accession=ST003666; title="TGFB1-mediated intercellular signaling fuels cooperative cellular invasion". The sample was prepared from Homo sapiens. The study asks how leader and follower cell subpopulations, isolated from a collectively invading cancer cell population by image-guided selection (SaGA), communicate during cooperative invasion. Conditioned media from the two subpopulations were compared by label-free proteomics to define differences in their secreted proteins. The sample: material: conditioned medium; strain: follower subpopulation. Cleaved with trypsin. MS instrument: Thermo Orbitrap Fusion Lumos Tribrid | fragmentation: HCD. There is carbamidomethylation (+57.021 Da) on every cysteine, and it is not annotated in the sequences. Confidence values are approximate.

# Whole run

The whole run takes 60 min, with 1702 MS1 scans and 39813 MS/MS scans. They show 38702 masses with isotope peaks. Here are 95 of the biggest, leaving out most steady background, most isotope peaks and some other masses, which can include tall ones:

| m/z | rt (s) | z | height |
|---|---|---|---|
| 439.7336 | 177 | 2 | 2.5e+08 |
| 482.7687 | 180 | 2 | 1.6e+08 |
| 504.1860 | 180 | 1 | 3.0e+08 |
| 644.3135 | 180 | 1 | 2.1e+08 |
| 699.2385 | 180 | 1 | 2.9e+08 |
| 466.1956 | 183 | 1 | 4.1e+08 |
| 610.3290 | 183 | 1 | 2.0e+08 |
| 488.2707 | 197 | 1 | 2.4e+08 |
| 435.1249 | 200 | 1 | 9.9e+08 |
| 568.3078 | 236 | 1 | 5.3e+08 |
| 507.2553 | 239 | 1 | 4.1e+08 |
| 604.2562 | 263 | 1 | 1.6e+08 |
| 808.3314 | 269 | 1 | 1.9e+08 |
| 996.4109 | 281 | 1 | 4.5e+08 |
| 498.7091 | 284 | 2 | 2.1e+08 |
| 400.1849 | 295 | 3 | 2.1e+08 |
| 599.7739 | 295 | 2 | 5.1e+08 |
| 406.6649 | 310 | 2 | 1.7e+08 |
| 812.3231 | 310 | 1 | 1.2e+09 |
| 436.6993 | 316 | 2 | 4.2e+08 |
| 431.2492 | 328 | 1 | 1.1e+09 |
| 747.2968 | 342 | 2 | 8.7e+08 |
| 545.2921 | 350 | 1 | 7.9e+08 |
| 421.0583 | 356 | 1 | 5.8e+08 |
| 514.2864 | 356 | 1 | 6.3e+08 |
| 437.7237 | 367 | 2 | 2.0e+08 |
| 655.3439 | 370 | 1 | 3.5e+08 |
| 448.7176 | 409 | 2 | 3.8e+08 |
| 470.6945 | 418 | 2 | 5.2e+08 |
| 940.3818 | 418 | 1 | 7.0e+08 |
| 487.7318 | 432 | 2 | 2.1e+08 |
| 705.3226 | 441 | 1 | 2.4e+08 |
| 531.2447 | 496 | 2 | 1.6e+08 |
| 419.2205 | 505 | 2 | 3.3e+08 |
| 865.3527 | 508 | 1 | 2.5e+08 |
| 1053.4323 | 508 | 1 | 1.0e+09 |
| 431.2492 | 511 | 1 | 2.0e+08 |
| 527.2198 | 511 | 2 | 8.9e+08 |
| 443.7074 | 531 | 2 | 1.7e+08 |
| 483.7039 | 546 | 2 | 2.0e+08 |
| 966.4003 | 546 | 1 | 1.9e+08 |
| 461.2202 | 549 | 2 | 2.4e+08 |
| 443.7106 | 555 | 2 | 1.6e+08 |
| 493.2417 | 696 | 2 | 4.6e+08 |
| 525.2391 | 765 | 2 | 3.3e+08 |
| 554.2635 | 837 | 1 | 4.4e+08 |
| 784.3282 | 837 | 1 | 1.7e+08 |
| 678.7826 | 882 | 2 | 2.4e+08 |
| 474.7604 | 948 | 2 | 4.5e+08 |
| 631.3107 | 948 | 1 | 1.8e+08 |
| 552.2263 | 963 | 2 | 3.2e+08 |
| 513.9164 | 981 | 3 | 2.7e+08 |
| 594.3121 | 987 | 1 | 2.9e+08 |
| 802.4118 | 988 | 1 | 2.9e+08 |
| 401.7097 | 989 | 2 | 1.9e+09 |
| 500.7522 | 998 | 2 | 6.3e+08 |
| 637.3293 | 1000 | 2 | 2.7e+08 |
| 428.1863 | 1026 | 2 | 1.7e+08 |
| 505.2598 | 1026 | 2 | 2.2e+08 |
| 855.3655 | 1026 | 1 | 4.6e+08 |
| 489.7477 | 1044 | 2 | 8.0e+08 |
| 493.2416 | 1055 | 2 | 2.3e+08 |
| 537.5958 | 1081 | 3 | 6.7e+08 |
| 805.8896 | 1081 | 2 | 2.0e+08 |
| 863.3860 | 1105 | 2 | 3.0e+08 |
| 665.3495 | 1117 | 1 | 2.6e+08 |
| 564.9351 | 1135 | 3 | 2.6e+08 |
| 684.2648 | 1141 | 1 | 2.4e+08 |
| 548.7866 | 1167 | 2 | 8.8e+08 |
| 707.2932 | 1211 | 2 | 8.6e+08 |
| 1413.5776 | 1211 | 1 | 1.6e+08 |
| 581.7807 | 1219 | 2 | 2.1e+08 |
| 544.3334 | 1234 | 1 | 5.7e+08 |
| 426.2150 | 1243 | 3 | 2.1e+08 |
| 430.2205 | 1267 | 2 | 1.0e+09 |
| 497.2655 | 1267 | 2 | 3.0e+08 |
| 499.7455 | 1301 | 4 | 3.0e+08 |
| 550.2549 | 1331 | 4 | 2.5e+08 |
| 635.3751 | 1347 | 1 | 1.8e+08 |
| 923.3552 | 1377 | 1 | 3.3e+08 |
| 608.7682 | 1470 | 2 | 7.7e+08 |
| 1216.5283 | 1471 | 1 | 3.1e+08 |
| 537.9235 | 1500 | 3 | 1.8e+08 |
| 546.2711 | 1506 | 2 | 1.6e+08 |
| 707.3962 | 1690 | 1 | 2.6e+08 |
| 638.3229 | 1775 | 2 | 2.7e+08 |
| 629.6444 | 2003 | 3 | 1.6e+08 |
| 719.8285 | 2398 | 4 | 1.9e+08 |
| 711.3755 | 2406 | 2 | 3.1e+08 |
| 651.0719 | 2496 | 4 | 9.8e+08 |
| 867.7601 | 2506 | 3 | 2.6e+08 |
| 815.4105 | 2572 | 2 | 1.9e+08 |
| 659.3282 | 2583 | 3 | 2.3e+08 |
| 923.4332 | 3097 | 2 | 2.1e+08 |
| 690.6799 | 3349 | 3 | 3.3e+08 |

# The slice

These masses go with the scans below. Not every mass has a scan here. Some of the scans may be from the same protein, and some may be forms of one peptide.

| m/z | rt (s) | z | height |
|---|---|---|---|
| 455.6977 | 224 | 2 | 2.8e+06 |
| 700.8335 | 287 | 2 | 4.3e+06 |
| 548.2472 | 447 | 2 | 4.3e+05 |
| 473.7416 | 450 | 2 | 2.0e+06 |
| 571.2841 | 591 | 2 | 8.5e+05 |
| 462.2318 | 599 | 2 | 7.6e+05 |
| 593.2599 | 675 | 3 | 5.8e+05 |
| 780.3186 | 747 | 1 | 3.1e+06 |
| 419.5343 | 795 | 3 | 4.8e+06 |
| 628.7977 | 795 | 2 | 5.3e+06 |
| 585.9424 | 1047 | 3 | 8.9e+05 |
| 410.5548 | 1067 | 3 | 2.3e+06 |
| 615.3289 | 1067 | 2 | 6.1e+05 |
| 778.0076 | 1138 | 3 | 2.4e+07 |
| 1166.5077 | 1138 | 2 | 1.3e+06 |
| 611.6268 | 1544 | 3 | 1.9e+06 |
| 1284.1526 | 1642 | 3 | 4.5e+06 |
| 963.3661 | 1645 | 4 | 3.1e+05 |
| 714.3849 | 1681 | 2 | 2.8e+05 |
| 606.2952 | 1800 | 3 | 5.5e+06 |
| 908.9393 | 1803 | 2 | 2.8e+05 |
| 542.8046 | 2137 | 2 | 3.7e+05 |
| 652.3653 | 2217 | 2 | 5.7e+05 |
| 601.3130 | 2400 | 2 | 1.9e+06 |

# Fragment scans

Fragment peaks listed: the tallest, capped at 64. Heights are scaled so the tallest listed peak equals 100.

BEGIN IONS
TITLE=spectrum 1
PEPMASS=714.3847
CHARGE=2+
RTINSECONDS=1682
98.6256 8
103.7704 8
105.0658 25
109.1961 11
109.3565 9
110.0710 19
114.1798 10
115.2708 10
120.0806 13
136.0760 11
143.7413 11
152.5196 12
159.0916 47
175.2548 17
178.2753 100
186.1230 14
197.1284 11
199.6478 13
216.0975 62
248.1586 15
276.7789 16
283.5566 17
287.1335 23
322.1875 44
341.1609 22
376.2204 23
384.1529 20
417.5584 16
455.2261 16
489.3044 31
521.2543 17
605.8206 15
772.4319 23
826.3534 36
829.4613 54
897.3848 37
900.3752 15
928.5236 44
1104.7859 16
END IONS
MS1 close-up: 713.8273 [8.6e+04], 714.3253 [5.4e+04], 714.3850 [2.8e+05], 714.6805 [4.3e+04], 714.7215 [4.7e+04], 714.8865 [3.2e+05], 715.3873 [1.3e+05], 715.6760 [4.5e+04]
Peptide: SQANVVGPWIQTK (99%)
Interpreted peaks: 159.0916 -> immonium W | 216.0975 -> b_2 | 248.1586 -> y_2 | 287.1335 -> b_3 | 341.1609 -> int GPW | 376.2204 -> y_3 | 384.1529 -> b_4-NH3 | 489.3044 -> y_4 | 772.4319 -> y_6 | 829.4613 -> y_7 | 928.5236 -> y_8

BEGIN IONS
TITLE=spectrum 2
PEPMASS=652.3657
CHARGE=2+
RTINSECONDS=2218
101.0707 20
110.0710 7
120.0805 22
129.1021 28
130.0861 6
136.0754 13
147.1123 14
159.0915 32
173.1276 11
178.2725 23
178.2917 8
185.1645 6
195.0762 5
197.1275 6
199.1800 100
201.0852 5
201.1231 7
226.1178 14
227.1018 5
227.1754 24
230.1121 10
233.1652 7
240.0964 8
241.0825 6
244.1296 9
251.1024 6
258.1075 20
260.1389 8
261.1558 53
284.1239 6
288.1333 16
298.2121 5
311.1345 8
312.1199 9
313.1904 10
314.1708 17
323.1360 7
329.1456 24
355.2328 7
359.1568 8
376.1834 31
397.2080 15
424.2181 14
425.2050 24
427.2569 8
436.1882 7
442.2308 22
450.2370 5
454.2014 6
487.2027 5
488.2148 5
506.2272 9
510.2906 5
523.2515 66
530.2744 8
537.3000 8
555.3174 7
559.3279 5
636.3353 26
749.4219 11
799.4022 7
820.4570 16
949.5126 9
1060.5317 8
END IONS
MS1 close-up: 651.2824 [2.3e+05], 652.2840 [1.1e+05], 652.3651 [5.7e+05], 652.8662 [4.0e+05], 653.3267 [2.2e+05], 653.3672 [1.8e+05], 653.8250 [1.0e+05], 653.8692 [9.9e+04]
Peptide: LIQEALIFDNK (99%)
Interpreted peaks: 101.0707 -> immonium Q | 120.0805 -> immonium F | 129.1021 -> y_1-H2O | 130.0861 -> y_1-NH3 | 147.1123 -> y_1 | 199.1800 -> a_2 | 201.0852 -> int EA | 227.1754 -> b_2 | 230.1121 -> int QE-CO | 240.0964 -> int QE-H2O | 244.1296 -> y_2-NH3 | 258.1075 -> int QE | 261.1558 -> y_2 | 298.2121 -> int ALI | 311.1345 -> int QEA-H2O | 314.1708 -> int EAL | 329.1456 -> int QEA | 355.2328 -> b_3 | 359.1568 -> y_3-NH3 | 376.1834 -> y_3 | 427.2569 -> int EALI | 442.2308 -> int IQEA | 506.2272 -> y_4-NH3 | 523.2515 -> y_4 | 530.2744 -> y_9-H2O++ | 537.3000 -> b_5-H2O | 555.3174 -> b_5 | 636.3353 -> y_5 | 749.4219 -> y_6 | 820.4570 -> y_7 | 1060.5317 -> y_9-NH3

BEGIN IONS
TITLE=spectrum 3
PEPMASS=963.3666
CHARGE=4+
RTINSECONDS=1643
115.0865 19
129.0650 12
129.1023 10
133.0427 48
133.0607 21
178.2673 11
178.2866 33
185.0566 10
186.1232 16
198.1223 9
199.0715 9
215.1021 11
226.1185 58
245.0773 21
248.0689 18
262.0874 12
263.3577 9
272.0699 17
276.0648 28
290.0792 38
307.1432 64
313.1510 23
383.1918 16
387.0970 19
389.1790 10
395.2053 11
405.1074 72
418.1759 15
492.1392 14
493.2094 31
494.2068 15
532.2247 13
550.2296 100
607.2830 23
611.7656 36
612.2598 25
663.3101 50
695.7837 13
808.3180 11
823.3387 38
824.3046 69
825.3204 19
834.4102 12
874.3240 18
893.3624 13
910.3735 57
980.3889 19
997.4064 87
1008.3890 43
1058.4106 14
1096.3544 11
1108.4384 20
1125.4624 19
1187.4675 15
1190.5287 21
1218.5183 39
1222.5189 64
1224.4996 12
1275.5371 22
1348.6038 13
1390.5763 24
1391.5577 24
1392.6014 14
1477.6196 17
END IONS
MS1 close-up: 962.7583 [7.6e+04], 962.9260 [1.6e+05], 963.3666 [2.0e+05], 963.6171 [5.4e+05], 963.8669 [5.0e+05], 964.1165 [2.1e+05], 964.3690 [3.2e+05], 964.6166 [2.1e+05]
Peptide: DCDGGYRPSPLGDSCEDVDECEDPQSSCLGGECK (90%)
Interpreted peaks: 129.1023 -> y_1-H2O | 133.0427 -> immonium C(cam) | 198.1223 -> int PQ-CO | 215.1021 -> int DV | 226.1185 -> int PQ | 245.0773 -> int ED | 248.0689 -> a_2 | 262.0874 -> int CE-CO | 272.0699 -> int CE-H2O | 276.0648 -> b_2 | 290.0792 -> int CE | 307.1432 -> y_2 | 313.1510 -> int PQS | 383.1918 -> int PLGD | 387.0970 -> int CED-H2O | 405.1074 -> int CED | 418.1759 -> y_3-H2O | 492.1392 -> int DSCE | 493.2094 -> y_4 | 532.2247 -> y_5-H2O | 550.2296 -> y_5 | 611.7656 -> y_11++ | 663.3101 -> y_6 | 695.7837 -> b_13++ | 823.3387 -> y_7 | 824.3046 -> b_7 | 893.3624 -> y_8-NH3 | 910.3735 -> y_8 | 980.3889 -> y_9-NH3 | 997.4064 -> y_9 | 1008.3890 -> b_9 | 1108.4384 -> y_10-NH3 | 1125.4624 -> y_10 | 1190.5287 -> a_11 | 1218.5183 -> b_11 | 1222.5189 -> y_11 | 1275.5371 -> b_12 | 1390.5763 -> b_13 | 1477.6196 -> b_14

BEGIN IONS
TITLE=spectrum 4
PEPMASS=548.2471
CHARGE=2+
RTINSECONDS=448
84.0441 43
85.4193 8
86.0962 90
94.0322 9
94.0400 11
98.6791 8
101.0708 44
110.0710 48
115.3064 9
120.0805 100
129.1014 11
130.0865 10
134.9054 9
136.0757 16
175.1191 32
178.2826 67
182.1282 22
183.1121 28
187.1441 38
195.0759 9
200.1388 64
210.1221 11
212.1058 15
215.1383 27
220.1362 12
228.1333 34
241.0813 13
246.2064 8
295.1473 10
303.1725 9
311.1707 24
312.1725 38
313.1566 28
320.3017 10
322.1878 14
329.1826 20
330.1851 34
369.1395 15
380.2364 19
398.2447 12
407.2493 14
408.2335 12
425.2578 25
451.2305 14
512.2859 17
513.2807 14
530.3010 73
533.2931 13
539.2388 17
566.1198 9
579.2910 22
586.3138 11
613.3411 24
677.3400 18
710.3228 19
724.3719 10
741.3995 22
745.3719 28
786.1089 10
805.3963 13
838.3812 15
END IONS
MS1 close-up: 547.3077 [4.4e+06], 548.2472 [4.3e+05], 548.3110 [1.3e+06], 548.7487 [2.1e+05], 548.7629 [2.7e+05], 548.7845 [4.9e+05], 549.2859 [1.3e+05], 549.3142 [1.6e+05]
Peptide: QEQMQEFR (95%)
Interpreted peaks: 84.0441 -> immonium E-H2O | 101.0708 -> a_1 | 120.0805 -> immonium F | 175.1191 -> y_1 | 241.0813 -> b_2-NH3 | 322.1878 -> y_2 | 369.1395 -> b_3-NH3 | 451.2305 -> y_3 | 539.2388 -> prec-H2O++ | 579.2910 -> y_4 | 710.3228 -> y_5 | 838.3812 -> y_6

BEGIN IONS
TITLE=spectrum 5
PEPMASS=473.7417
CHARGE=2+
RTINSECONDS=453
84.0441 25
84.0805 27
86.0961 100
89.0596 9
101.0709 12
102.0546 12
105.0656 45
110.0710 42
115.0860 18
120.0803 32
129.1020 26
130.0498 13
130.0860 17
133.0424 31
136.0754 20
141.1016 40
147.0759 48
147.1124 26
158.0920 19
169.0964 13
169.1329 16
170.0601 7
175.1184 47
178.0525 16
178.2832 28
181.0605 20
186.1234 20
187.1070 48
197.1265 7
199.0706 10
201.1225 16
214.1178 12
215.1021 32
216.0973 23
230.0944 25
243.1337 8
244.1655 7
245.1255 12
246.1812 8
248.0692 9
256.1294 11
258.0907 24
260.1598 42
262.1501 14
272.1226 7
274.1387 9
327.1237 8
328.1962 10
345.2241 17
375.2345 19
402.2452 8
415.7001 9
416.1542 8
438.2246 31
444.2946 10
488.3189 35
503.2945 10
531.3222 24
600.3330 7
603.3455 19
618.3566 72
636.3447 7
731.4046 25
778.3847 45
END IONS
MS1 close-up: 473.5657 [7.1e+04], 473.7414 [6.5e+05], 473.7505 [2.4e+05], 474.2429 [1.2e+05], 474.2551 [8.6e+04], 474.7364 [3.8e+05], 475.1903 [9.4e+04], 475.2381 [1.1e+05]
Peptide: APCSSVLGR (99%)
Interpreted peaks: 86.0961 -> immonium L/I | 133.0424 -> immonium C(cam) | 141.1016 -> a_2 | 158.0920 -> y_1-NH3 | 169.0964 -> b_2 | 175.1184 -> y_1 | 256.1294 -> int SSV-H2O | 274.1387 -> int SSV | 328.1962 -> y_3-NH3 | 345.2241 -> y_3 | 416.1542 -> b_4 | 438.2246 -> y_8++ | 444.2946 -> y_4 | 531.3222 -> y_5 | 618.3566 -> y_6 | 778.3847 -> y_7

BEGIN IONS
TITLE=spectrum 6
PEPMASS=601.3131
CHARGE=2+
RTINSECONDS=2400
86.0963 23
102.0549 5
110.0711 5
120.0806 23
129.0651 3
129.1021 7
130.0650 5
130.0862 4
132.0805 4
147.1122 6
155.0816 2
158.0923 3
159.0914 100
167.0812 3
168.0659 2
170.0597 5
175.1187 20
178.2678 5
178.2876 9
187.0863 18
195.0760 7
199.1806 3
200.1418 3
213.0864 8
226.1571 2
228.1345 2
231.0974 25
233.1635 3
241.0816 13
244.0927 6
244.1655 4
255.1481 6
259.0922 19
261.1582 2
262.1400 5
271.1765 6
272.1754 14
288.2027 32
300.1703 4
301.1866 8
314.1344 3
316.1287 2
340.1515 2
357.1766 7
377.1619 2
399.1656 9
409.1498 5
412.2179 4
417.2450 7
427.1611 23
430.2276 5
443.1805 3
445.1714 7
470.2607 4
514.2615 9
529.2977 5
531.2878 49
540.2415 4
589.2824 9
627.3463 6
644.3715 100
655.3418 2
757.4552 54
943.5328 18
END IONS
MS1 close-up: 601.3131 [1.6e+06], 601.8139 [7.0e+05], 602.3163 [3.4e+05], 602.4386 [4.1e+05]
Peptide: EEWLLNEIR (99%)
Interpreted peaks: 86.0963 -> immonium L/I | 102.0549 -> a_1 | 158.0923 -> y_1-NH3 | 159.0914 -> immonium W | 175.1187 -> y_1 | 228.1345 -> int LN | 231.0974 -> a_2 | 241.0816 -> b_2-H2O | 244.0927 -> int NE | 259.0922 -> b_2 | 271.1765 -> y_2-NH3 | 272.1754 -> int WL-CO | 288.2027 -> y_2 | 300.1703 -> int WL | 316.1287 -> int EW | 357.1766 -> int LNE | 417.2450 -> y_3 | 427.1611 -> b_3-H2O | 445.1714 -> b_3 | 470.2607 -> int LLNE | 514.2615 -> y_4-NH3 | 531.2878 -> y_4 | 540.2415 -> b_4-H2O | 627.3463 -> y_5-NH3 | 644.3715 -> y_5 | 757.4552 -> y_6 | 943.5328 -> y_7

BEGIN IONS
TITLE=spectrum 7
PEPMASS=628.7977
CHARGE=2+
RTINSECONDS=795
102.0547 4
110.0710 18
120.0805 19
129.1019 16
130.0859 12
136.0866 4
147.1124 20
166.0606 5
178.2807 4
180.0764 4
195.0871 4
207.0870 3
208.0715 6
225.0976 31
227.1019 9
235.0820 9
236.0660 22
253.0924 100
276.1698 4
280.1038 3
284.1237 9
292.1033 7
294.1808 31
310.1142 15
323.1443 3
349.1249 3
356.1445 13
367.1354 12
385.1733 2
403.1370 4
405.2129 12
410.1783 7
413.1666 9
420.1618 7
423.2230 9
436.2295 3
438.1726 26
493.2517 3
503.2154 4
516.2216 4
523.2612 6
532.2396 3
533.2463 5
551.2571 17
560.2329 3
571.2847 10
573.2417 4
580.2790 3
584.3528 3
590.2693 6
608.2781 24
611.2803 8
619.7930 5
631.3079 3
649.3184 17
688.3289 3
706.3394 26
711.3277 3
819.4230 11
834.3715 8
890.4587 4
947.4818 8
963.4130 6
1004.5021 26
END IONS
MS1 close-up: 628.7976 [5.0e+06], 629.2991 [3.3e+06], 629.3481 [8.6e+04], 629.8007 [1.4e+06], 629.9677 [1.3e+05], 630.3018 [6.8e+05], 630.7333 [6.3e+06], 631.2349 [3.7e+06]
Peptide: DHGGALGPEEFK (99%)
Interpreted peaks: 102.0547 -> immonium E | 110.0710 -> immonium H | 120.0805 -> immonium F | 129.1019 -> y_1-H2O | 130.0859 -> y_1-NH3 | 147.1124 -> y_1 | 195.0871 -> int HG | 225.0976 -> a_2 | 227.1019 -> int PE | 235.0820 -> b_2-H2O | 253.0924 -> b_2 | 276.1698 -> y_2-H2O | 284.1237 -> int GPE | 292.1033 -> b_3-H2O | 294.1808 -> y_2 | 310.1142 -> b_3 | 323.1443 -> int HGGA | 349.1249 -> b_4-H2O | 356.1445 -> int PEE | 367.1354 -> b_4 | 405.2129 -> y_3-H2O | 410.1783 -> a_5 | 413.1666 -> int GPEE | 420.1618 -> b_5-H2O | 423.2230 -> y_3 | 438.1726 -> b_5 | 503.2154 -> int PEEF | 523.2612 -> a_6 | 533.2463 -> b_6-H2O | 551.2571 -> b_6 | 571.2847 -> y_11++ | 580.2790 -> a_7 | 590.2693 -> b_7-H2O | 608.2781 -> b_7 | 619.7930 -> prec-H2O++ | 631.3079 -> y_5-H2O | 649.3184 -> y_5 | 688.3289 -> y_6-H2O | 706.3394 -> y_6 | 819.4230 -> y_7 | 834.3715 -> b_9 | 890.4587 -> y_8 | 947.4818 -> y_9 | 963.4130 -> b_10 | 1004.5021 -> y_10

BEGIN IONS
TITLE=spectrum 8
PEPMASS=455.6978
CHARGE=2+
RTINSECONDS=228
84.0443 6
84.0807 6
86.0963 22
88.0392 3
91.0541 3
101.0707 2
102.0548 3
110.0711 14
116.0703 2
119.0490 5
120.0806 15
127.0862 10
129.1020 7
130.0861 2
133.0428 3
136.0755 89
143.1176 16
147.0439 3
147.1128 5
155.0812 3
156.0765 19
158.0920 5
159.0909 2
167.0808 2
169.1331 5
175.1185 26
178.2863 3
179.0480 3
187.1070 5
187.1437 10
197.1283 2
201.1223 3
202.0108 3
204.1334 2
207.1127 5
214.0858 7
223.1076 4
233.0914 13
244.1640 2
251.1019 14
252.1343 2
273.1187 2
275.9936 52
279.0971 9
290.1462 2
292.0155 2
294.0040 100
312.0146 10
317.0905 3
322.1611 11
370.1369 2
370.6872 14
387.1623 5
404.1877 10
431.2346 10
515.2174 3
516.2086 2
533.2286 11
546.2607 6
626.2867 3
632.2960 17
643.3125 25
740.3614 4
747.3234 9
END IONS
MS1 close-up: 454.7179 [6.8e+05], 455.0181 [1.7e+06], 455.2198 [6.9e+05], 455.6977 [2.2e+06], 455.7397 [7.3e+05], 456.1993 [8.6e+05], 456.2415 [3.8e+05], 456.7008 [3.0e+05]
Peptide: YDVENDR (99%)
Interpreted peaks: 84.0443 -> immonium E-H2O | 88.0392 -> immonium D | 102.0548 -> immonium E | 136.0755 -> immonium Y | 158.0920 -> y_1-NH3 | 175.1185 -> y_1 | 251.1019 -> a_2 | 273.1187 -> y_2-NH3 | 279.0971 -> b_2 | 290.1462 -> y_2 | 387.1623 -> y_3-NH3 | 404.1877 -> y_3 | 515.2174 -> y_4-H2O | 516.2086 -> y_4-NH3 | 533.2286 -> y_4 | 632.2960 -> y_5 | 747.3234 -> y_6

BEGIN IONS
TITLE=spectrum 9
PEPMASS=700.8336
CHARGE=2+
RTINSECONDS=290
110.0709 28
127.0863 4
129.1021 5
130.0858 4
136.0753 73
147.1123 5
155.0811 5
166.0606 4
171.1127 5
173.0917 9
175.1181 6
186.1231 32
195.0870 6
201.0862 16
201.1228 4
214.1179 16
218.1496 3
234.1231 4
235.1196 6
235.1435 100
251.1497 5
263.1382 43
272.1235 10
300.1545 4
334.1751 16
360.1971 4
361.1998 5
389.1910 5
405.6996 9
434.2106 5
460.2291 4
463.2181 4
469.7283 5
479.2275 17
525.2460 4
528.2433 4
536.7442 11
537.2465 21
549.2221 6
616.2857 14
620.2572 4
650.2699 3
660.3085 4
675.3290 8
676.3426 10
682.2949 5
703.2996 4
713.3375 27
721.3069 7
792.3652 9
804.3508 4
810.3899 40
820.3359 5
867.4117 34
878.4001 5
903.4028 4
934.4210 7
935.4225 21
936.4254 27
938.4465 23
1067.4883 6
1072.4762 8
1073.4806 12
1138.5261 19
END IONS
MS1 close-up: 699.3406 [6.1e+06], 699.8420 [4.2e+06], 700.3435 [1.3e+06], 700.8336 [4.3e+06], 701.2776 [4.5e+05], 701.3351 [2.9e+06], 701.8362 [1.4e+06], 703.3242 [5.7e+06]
Peptide: YVAEAGPPHCTAK (99%)
Interpreted peaks: 110.0709 -> immonium H | 127.0863 -> int GP-CO | 129.1021 -> y_1-H2O | 130.0858 -> y_1-NH3 | 136.0753 -> immonium Y | 147.1123 -> y_1 | 155.0811 -> int GP | 171.1127 -> int VA | 173.0917 -> int TA | 201.0862 -> int AE | 201.1228 -> y_2-NH3 | 218.1496 -> y_2 | 235.1196 -> int PH | 235.1435 -> a_2 | 263.1382 -> b_2 | 272.1235 -> int AEA | 300.1545 -> int VAE | 334.1751 -> b_3 | 389.1910 -> int GPPH | 405.6996 -> y_7++ | 434.2106 -> y_8++ | 463.2181 -> b_4 | 469.7283 -> y_9++ | 479.2275 -> y_4 | 525.2460 -> y_10-H2O++ | 616.2857 -> y_5 | 713.3375 -> y_6 | 810.3899 -> y_7 | 867.4117 -> y_8 | 938.4465 -> y_9 | 1067.4883 -> y_10 | 1138.5261 -> y_11

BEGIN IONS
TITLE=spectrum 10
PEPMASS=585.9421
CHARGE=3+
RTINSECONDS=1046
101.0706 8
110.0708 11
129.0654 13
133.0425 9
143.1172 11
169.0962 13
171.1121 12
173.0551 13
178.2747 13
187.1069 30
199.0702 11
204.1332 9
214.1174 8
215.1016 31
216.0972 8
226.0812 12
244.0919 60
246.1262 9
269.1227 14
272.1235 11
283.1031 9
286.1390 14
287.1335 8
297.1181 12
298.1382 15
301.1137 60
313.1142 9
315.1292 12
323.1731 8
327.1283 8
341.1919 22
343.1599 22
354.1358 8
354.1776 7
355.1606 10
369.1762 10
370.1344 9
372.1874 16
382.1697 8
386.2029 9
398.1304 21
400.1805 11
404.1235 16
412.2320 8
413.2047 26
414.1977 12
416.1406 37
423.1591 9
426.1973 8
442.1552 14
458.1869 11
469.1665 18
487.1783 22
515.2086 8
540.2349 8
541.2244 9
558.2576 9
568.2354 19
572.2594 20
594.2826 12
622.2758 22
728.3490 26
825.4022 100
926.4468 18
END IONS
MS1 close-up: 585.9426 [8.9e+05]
Peptide: VDVNECLTPGVCAHGK (99%)
Interpreted peaks: 110.0708 -> immonium H | 133.0425 -> immonium C(cam) | 187.1069 -> a_2 | 204.1332 -> y_2 | 215.1016 -> b_2 | 341.1919 -> y_3 | 343.1599 -> int VNE | 404.1235 -> int NEC | 412.2320 -> y_4 | 413.2047 -> y_8++ | 458.1869 -> int DVNE | 572.2594 -> y_5 | 622.2758 -> int PGVCAH | 728.3490 -> y_7 | 825.4022 -> y_8 | 926.4468 -> y_9

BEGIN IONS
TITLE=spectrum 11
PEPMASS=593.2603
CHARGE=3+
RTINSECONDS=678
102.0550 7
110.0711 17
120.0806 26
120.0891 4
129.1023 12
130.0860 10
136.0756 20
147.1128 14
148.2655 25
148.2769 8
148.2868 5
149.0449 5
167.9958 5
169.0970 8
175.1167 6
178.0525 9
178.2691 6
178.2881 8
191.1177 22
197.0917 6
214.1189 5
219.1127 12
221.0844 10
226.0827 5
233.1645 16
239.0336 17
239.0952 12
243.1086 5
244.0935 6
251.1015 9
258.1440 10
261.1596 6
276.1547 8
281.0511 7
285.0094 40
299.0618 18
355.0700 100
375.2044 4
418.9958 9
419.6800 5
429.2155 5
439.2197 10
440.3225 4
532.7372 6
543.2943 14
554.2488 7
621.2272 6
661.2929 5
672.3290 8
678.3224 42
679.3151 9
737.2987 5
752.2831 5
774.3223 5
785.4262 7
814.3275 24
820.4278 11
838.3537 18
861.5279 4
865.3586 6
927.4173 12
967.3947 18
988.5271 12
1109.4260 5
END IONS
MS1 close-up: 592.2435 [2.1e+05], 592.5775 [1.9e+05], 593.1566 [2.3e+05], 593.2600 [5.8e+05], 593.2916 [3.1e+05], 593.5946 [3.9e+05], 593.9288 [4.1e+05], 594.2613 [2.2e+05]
Peptide: VNQENEHLMEDYEK (99%)
Interpreted peaks: 102.0550 -> immonium E | 110.0711 -> immonium H | 129.1023 -> y_1-H2O | 130.0860 -> y_1-NH3 | 136.0756 -> immonium Y | 147.1128 -> y_1 | 197.0917 -> b_2-NH3 | 214.1189 -> b_2 | 258.1440 -> y_2-H2O | 276.1547 -> y_2 | 439.2197 -> y_3 | 532.7372 -> y_8++ | 554.2488 -> y_4 | 774.3223 -> y_12-NH3++ | 814.3275 -> y_6 | 927.4173 -> y_7

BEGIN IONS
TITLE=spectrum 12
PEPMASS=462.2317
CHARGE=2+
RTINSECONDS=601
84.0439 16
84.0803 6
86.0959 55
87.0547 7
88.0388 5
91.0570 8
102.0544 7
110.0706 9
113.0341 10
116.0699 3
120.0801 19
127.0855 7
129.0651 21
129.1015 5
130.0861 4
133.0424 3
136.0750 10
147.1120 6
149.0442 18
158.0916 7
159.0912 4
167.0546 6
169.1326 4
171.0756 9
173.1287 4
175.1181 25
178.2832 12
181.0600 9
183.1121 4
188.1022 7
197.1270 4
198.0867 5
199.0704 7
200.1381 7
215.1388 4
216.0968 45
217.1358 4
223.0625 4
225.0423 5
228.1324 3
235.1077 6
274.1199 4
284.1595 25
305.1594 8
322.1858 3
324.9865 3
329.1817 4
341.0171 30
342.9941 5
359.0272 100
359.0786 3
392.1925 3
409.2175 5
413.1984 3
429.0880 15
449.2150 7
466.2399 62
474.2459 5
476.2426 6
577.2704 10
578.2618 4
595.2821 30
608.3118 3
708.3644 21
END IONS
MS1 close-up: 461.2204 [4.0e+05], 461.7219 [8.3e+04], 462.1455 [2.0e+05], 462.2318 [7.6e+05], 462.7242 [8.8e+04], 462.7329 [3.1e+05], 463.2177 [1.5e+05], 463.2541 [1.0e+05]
Peptide: TNLEGSFR (99%)
Interpreted peaks: 84.0439 -> immonium E-H2O | 86.0959 -> immonium L/I | 87.0547 -> immonium N | 102.0544 -> immonium E | 120.0801 -> immonium F | 158.0916 -> y_1-NH3 | 175.1181 -> y_1 | 188.1022 -> a_2 | 198.0867 -> b_2-H2O | 199.0704 -> b_2-NH3 | 200.1381 -> int NL-CO | 216.0968 -> b_2 | 228.1324 -> int NL | 235.1077 -> int SF | 305.1594 -> y_2-NH3 | 322.1858 -> y_2 | 329.1817 -> b_3 | 392.1925 -> y_3-NH3 | 409.2175 -> y_3 | 449.2150 -> y_4-NH3 | 466.2399 -> y_4 | 577.2704 -> y_5-H2O | 595.2821 -> y_5 | 708.3644 -> y_6

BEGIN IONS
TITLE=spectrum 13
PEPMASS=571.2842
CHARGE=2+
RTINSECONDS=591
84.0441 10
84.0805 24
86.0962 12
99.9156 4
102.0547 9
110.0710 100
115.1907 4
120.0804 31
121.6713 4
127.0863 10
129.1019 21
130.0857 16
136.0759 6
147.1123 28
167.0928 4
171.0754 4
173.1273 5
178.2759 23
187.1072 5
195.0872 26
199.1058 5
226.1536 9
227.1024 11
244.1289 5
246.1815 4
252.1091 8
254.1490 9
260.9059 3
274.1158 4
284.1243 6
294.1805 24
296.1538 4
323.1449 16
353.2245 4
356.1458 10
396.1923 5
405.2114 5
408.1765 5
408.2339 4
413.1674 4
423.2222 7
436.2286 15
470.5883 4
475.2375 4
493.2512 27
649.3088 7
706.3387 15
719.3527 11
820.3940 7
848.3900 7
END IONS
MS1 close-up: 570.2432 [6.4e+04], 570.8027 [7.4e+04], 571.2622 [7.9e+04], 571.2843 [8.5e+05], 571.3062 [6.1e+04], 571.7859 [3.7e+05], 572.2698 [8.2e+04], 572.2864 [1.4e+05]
Against scan 7, this peptide measures about 115.03 Da lighter. Shared peaks include scan 7's y_1, y_2, y_3 and y_6. Shifted by that mass: that scan's b_3 to 195.0872 (b_2 here), b_4 to 252.1091 (b_3 here), b_5 to 323.1449 (b_4 here), b_6 to 436.2286 (b_5 here), b_7 to 493.2512 (b_6 here).
Peptide: HGGALGPEEFK (99%)
Interpreted peaks: 84.0441 -> immonium E-H2O | 84.0805 -> immonium K-NH3 | 86.0962 -> immonium L/I | 102.0547 -> immonium E | 110.0710 -> immonium H | 120.0804 -> immonium F | 129.1019 -> y_1-H2O | 130.0857 -> y_1-NH3 | 147.1123 -> y_1 | 167.0928 -> a_2 | 195.0872 -> b_2 | 199.1058 -> int PE-CO | 227.1024 -> int PE | 252.1091 -> b_3 | 284.1243 -> int GPE | 294.1805 -> y_2 | 323.1449 -> b_4 | 356.1458 -> int PEE | 405.2114 -> y_3-H2O | 408.2339 -> a_5 | 413.1674 -> int GPEE | 423.2222 -> y_3 | 436.2286 -> b_5 | 475.2375 -> b_6-H2O | 493.2512 -> b_6 | 706.3387 -> y_6 | 820.3940 -> a_9 | 848.3900 -> b_9

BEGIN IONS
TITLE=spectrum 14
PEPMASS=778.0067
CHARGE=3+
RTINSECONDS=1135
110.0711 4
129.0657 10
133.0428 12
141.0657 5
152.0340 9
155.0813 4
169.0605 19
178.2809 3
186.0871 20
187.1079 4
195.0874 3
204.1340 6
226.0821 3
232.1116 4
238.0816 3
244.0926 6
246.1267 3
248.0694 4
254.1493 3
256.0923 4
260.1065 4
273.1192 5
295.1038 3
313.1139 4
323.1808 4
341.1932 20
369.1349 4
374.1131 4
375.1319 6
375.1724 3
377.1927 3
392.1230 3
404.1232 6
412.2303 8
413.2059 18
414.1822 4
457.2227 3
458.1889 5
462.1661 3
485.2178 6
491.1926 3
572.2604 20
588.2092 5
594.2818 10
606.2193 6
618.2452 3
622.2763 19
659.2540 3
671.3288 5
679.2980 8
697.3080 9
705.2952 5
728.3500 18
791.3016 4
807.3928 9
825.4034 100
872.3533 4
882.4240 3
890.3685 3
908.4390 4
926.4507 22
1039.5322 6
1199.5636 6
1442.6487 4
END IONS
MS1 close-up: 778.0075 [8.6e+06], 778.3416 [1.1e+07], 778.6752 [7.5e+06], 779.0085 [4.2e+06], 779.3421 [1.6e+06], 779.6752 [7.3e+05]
Compared with scan 10, the neutral mass is about 576.19 Da heavier. Shared peaks include scan 10's y_2, y_3, y_4, y_5, y_7, y_8, y_8++ and y_9. Shifted by that mass: scan 10's b_2 to 791.3016 (b_8 here).
Peptide: GQSGSCVDVNECLTPGVCAHGK (99%)
Interpreted peaks: 110.0711 -> immonium H | 133.0428 -> immonium C(cam) | 155.0813 -> int PG | 169.0605 -> b_2-NH3 | 186.0871 -> b_2 | 187.1079 -> y_2-NH3 | 195.0874 -> int HG | 204.1340 -> y_2 | 226.0821 -> int NE-H2O | 232.1116 -> int CV-CO | 244.0926 -> int NE | 248.0694 -> int SC | 254.1493 -> int PGV | 256.0923 -> b_3-NH3 | 260.1065 -> int CV | 273.1192 -> b_3 | 313.1139 -> b_4-NH3 | 323.1808 -> y_3-H2O | 341.1932 -> y_3 | 369.1349 -> int CAH | 375.1319 -> int CVD | 375.1724 -> int CLT | 392.1230 -> int SGSC | 404.1232 -> int NEC | 412.2303 -> y_4 | 413.2059 -> y_8++ | 414.1822 -> int PGVC | 458.1889 -> int DVNE | 462.1661 -> int SCVD | 485.2178 -> int PGVCA | 572.2604 -> y_5 | 622.2763 -> int PGVCAH | 671.3288 -> y_6 | 728.3500 -> y_7 | 791.3016 -> b_8 | 825.4034 -> y_8 | 872.3533 -> b_9-H2O | 890.3685 -> b_9 | 908.4390 -> y_9-H2O | 926.4507 -> y_9 | 1039.5322 -> y_10 | 1199.5636 -> y_11 | 1442.6487 -> y_13

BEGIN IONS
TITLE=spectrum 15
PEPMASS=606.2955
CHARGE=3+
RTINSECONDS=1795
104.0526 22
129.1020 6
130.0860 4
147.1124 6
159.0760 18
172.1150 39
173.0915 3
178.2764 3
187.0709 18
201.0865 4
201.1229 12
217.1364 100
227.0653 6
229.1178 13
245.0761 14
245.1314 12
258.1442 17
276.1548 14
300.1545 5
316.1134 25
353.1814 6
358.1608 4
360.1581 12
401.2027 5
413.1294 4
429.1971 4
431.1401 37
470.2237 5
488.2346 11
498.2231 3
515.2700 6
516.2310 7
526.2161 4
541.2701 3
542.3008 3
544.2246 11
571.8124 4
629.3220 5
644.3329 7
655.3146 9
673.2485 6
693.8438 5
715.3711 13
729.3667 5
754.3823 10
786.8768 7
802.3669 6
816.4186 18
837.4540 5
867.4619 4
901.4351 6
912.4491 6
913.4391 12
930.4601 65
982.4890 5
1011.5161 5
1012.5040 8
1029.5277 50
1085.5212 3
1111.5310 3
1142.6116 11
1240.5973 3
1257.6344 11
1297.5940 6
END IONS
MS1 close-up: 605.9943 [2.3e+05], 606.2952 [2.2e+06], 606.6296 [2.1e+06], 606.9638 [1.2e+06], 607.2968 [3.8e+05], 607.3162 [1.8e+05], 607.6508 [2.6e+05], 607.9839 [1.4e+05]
Peptide: MLDAEDIVNTARPDEK (99%)
Interpreted peaks: 104.0526 -> immonium M | 129.1020 -> y_1-H2O | 130.0860 -> y_1-NH3 | 147.1124 -> y_1 | 159.0760 -> int DA-CO | 173.0915 -> int TA | 187.0709 -> int DA | 201.0865 -> int AE | 201.1229 -> int LD-CO | 217.1364 -> a_2 | 227.0653 -> int ED-H2O | 229.1178 -> int LD | 245.0761 -> int ED | 245.1314 -> b_2 | 258.1442 -> y_2-H2O | 276.1548 -> y_2 | 300.1545 -> int LDA | 316.1134 -> int DAE | 358.1608 -> int EDI | 360.1581 -> b_3 | 429.1971 -> int LDAE | 431.1401 -> int DAED | 470.2237 -> y_4-H2O | 488.2346 -> y_4 | 515.2700 -> y_9++ | 571.8124 -> y_10++ | 629.3220 -> y_11++ | 644.3329 -> y_5 | 693.8438 -> y_12++ | 715.3711 -> y_6 | 729.3667 -> y_13++ | 786.8768 -> y_14++ | 816.4186 -> y_7 | 912.4491 -> y_8-H2O | 913.4391 -> y_8-NH3 | 930.4601 -> y_8 | 1011.5161 -> y_9-H2O | 1012.5040 -> y_9-NH3 | 1029.5277 -> y_9 | 1142.6116 -> y_10 | 1257.6344 -> y_11

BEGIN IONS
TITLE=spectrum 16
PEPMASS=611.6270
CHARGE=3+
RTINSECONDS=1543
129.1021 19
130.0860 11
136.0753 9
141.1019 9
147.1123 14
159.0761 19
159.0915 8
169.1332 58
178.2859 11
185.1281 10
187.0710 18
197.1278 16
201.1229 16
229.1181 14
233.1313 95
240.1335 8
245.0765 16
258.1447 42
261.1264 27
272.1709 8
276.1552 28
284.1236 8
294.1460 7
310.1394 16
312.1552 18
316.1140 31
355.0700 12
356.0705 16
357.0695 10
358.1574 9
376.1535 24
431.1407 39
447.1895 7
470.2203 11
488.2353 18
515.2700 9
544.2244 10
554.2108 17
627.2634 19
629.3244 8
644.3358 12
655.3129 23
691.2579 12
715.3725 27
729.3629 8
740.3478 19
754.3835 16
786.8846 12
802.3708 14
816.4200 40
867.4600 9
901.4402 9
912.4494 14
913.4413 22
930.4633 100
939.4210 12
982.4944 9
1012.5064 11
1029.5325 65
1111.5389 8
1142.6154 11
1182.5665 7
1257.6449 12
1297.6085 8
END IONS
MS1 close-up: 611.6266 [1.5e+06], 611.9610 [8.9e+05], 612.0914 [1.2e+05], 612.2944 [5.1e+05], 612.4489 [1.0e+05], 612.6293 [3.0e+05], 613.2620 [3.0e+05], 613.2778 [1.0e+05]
Against scan 15, this peptide measures about 15.99 Da heavier. Shared peaks include that scan's y_8, y_9, y_9++, y_10, y_11, y_11++, y_13++ and y_14++. Moved by the same mass: scan 15's b_2 to 261.1264, b_3 to 376.1535.
Peptide: M(+15.99)LDAEDIVNTARPDEK (99%)
Interpreted peaks: 129.1021 -> y_1-H2O | 130.0860 -> y_1-NH3 | 147.1123 -> y_1 | 159.0761 -> int DA-CO | 187.0710 -> int DA | 197.1278 -> b_2-CH4SO | 201.1229 -> int LD-CO | 229.1181 -> int LD | 233.1313 -> a_2 | 245.0765 -> int ED | 258.1447 -> y_2-H2O | 261.1264 -> b_2 | 276.1552 -> y_2 | 312.1552 -> b_3-CH4SO | 316.1140 -> int DAE | 376.1535 -> b_3 | 431.1407 -> int DAED | 447.1895 -> b_4 | 470.2203 -> y_4-H2O | 488.2353 -> y_4 | 515.2700 -> y_9++ | 627.2634 -> b_6-CH4SO | 629.3244 -> y_11++ | 644.3358 -> y_5 | 691.2579 -> b_6 | 715.3725 -> y_6 | 729.3629 -> y_13++ | 740.3478 -> b_7-CH4SO | 786.8846 -> y_14++ | 816.4200 -> y_7 | 912.4494 -> y_8-H2O | 913.4413 -> y_8-NH3 | 930.4633 -> y_8 | 1012.5064 -> y_9-NH3 | 1029.5325 -> y_9 | 1142.6154 -> y_10 | 1257.6449 -> y_11

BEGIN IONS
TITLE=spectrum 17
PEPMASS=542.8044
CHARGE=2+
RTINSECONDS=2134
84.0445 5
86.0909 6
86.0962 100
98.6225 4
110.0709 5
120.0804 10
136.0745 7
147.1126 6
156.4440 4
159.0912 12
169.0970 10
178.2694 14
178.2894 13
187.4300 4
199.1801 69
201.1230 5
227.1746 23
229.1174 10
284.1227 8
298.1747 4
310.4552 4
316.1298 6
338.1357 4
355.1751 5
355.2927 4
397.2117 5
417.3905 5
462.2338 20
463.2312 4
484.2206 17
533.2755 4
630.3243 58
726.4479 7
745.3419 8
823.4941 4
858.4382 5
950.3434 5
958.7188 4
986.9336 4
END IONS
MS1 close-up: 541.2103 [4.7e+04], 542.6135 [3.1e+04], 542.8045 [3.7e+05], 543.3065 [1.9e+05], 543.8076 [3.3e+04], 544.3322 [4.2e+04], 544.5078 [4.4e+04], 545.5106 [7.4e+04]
Peptide: LLLDPAWEK (99%)
Interpreted peaks: 84.0445 -> immonium E-H2O | 86.0962 -> immonium L/I | 147.1126 -> y_1 | 159.0912 -> immonium W | 169.0970 -> int PA | 199.1801 -> a_2 | 201.1230 -> int LD-CO | 227.1746 -> b_2 | 229.1174 -> int LD | 284.1227 -> int DPA | 316.1298 -> int WE | 355.1751 -> int PAW | 462.2338 -> y_3 | 484.2206 -> int PAWE | 533.2755 -> y_4 | 630.3243 -> y_5 | 745.3419 -> y_6 | 858.4382 -> y_7

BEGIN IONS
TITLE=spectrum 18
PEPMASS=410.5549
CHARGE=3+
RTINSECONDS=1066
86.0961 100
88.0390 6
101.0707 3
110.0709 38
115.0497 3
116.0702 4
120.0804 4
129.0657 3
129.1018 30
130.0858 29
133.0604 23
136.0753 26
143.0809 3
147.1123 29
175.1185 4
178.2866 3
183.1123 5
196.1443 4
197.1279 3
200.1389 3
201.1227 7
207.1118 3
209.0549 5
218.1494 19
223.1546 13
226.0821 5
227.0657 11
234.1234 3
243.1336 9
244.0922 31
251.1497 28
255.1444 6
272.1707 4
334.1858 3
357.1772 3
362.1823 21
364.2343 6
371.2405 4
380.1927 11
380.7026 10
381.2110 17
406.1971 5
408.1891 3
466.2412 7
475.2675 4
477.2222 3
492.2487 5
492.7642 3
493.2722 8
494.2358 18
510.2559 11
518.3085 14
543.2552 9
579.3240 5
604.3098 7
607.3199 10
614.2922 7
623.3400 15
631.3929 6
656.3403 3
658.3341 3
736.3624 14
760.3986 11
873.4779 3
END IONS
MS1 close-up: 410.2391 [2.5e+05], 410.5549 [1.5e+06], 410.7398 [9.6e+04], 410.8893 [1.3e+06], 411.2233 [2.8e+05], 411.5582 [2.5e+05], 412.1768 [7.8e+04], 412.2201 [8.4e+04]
Peptide: IDQLHLEYAK (99%)
Interpreted peaks: 86.0961 -> immonium L/I | 88.0390 -> immonium D | 101.0707 -> immonium Q | 110.0709 -> immonium H | 129.1018 -> y_1-H2O | 130.0858 -> y_1-NH3 | 136.0753 -> immonium Y | 147.1123 -> y_1 | 200.1389 -> y_2-H2O | 201.1227 -> a_2 | 218.1494 -> y_2 | 223.1546 -> int LH-CO | 243.1336 -> int LE | 244.0922 -> int DQ | 251.1497 -> int LH | 357.1772 -> b_3 | 362.1823 -> int HLE-H2O | 364.2343 -> int LHL | 380.1927 -> int HLE | 380.7026 -> y_6++ | 381.2110 -> y_3 | 406.1971 -> int LEY | 492.2487 -> y_4-H2O | 492.7642 -> y_8-NH3++ | 494.2358 -> int DQLH | 510.2559 -> y_4 | 543.2552 -> int HLEY | 579.3240 -> a_5 | 607.3199 -> b_5 | 623.3400 -> y_5 | 760.3986 -> y_6 | 873.4779 -> y_7

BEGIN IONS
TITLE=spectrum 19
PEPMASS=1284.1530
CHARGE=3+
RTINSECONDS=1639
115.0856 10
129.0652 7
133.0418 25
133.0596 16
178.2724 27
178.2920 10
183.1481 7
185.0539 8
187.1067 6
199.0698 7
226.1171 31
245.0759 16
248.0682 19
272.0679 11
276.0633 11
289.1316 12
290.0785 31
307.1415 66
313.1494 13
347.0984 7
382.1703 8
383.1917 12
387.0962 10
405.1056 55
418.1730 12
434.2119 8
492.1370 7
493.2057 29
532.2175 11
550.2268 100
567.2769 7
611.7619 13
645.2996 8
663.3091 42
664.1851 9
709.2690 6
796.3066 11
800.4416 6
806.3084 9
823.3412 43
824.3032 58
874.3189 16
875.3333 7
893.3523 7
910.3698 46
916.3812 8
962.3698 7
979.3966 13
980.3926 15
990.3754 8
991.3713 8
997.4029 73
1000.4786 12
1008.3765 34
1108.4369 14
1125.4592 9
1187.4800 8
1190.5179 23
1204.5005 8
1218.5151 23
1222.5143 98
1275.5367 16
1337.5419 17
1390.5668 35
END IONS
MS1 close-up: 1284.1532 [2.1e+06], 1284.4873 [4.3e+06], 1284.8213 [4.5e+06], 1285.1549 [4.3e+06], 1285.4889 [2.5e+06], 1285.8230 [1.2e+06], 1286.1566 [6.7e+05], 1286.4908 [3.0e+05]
The same neutral mass as scan 3, in a different charge state and at about the same time. Shared peaks include that scan's y_5, y_6, y_7, y_8, y_9, y_10, y_11 and y_11++.
Peptide: DCDGGYRPSPLGDSCEDVDECEDPQSSCLGGECK (90%)
Interpreted peaks: 133.0418 -> immonium C(cam) | 226.1171 -> int PQ | 245.0759 -> int ED | 248.0682 -> a_2 | 272.0679 -> int CE-H2O | 276.0633 -> b_2 | 289.1316 -> y_2-H2O | 290.0785 -> int CE | 307.1415 -> y_2 | 313.1494 -> int PQS | 347.0984 -> int GEC | 383.1917 -> int PLGD | 387.0962 -> int CED-H2O | 405.1056 -> int CED | 418.1730 -> y_3-H2O | 434.2119 -> int GGYR | 492.1370 -> int DSCE | 493.2057 -> y_4 | 532.2175 -> y_5-H2O | 550.2268 -> y_5 | 567.2769 -> int PSPLGD | 611.7619 -> y_11++ | 645.2996 -> y_6-H2O | 663.3091 -> y_6 | 796.3066 -> a_7 | 806.3084 -> y_7-NH3 | 823.3412 -> y_7 | 824.3032 -> b_7 | 893.3523 -> y_8-NH3 | 910.3698 -> y_8 | 979.3966 -> y_9-H2O | 980.3926 -> y_9-H2O isotope | 990.3754 -> b_9-H2O | 991.3713 -> b_9-H2O isotope | 997.4029 -> y_9 | 1008.3765 -> b_9 | 1108.4369 -> y_10-NH3 | 1125.4592 -> y_10 | 1190.5179 -> a_11 | 1204.5005 -> y_11-H2O | 1218.5151 -> b_11 | 1222.5143 -> y_11 | 1275.5367 -> b_12 | 1337.5419 -> y_12 | 1390.5668 -> b_13

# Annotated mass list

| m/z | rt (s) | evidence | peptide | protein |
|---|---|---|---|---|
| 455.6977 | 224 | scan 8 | YDVENDR | ACTN4 |
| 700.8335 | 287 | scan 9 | YVAEAGPPHCTAK | LTBP2 |
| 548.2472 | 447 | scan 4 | QEQMQEFR | ACTN4 |
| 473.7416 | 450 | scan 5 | APCSSVLGR | LTBP2 |
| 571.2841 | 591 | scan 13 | HGGALGPEEFK | ACTN4 |
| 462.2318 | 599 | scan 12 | TNLEGSFR | LTBP2 |
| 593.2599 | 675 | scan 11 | VNQENEHLMEDYEK | ACTN4 |
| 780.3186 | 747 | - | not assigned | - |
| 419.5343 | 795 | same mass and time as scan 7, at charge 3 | DHGGALGPEEFK | ACTN4 |
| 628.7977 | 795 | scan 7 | DHGGALGPEEFK | ACTN4 |
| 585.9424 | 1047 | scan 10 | VDVNECLTPGVCAHGK | LTBP2 |
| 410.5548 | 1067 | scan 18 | IDQLHLEYAK | ACTN4 |
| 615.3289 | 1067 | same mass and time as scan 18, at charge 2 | IDQLHLEYAK | ACTN4 |
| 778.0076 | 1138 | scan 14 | GQSGSCVDVNECLTPGVCAHGK | LTBP2 |
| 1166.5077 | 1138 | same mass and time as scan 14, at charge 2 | GQSGSCVDVNECLTPGVCAHGK | LTBP2 |
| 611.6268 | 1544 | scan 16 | M(+15.99)LDAEDIVNTARPDEK | ACTN4 |
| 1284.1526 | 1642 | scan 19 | DCDGGYRPSPLGDSCEDVDECEDPQSSCLGGECK | LTBP2 |
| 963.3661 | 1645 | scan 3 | DCDGGYRPSPLGDSCEDVDECEDPQSSCLGGECK | LTBP2 |
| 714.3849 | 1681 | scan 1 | SQANVVGPWIQTK | ACTN4 |
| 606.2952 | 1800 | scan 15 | MLDAEDIVNTARPDEK | ACTN4 |
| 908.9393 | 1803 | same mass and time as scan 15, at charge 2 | MLDAEDIVNTARPDEK | ACTN4 |
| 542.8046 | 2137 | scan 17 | LLLDPAWEK | ACTN4 (or a close relative) |
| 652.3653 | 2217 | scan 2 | LIQEALIFDNK | ACTN4 (or a close relative) |
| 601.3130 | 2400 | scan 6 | EEWLLNEIR | ACTN4 (or a close relative) |

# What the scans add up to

- Scans 1, 2, 4, 6, 7, 8, 11, 13, 15, 16, 17 and 18: 11 peptides of Alpha-actinin-4 (ACTN4, O43707). These scans cover residues 42-50, 240-255, 287-300, 398-406, 526-535, 656-668, 713-723, 764-771, 780-791 and 799-805 of its 911 residues. 3 of the peptides could also come from a close relative.
- Scans 3, 5, 9, 10, 12, 14 and 19: 6 peptides of Latent-transforming growth factor beta-binding protein 2 (LTBP2, Q14767). These scans cover residues 1003-1024, 1026-1033, 1119-1152, 1421-1429 and 1808-1820 of its 1821 residues.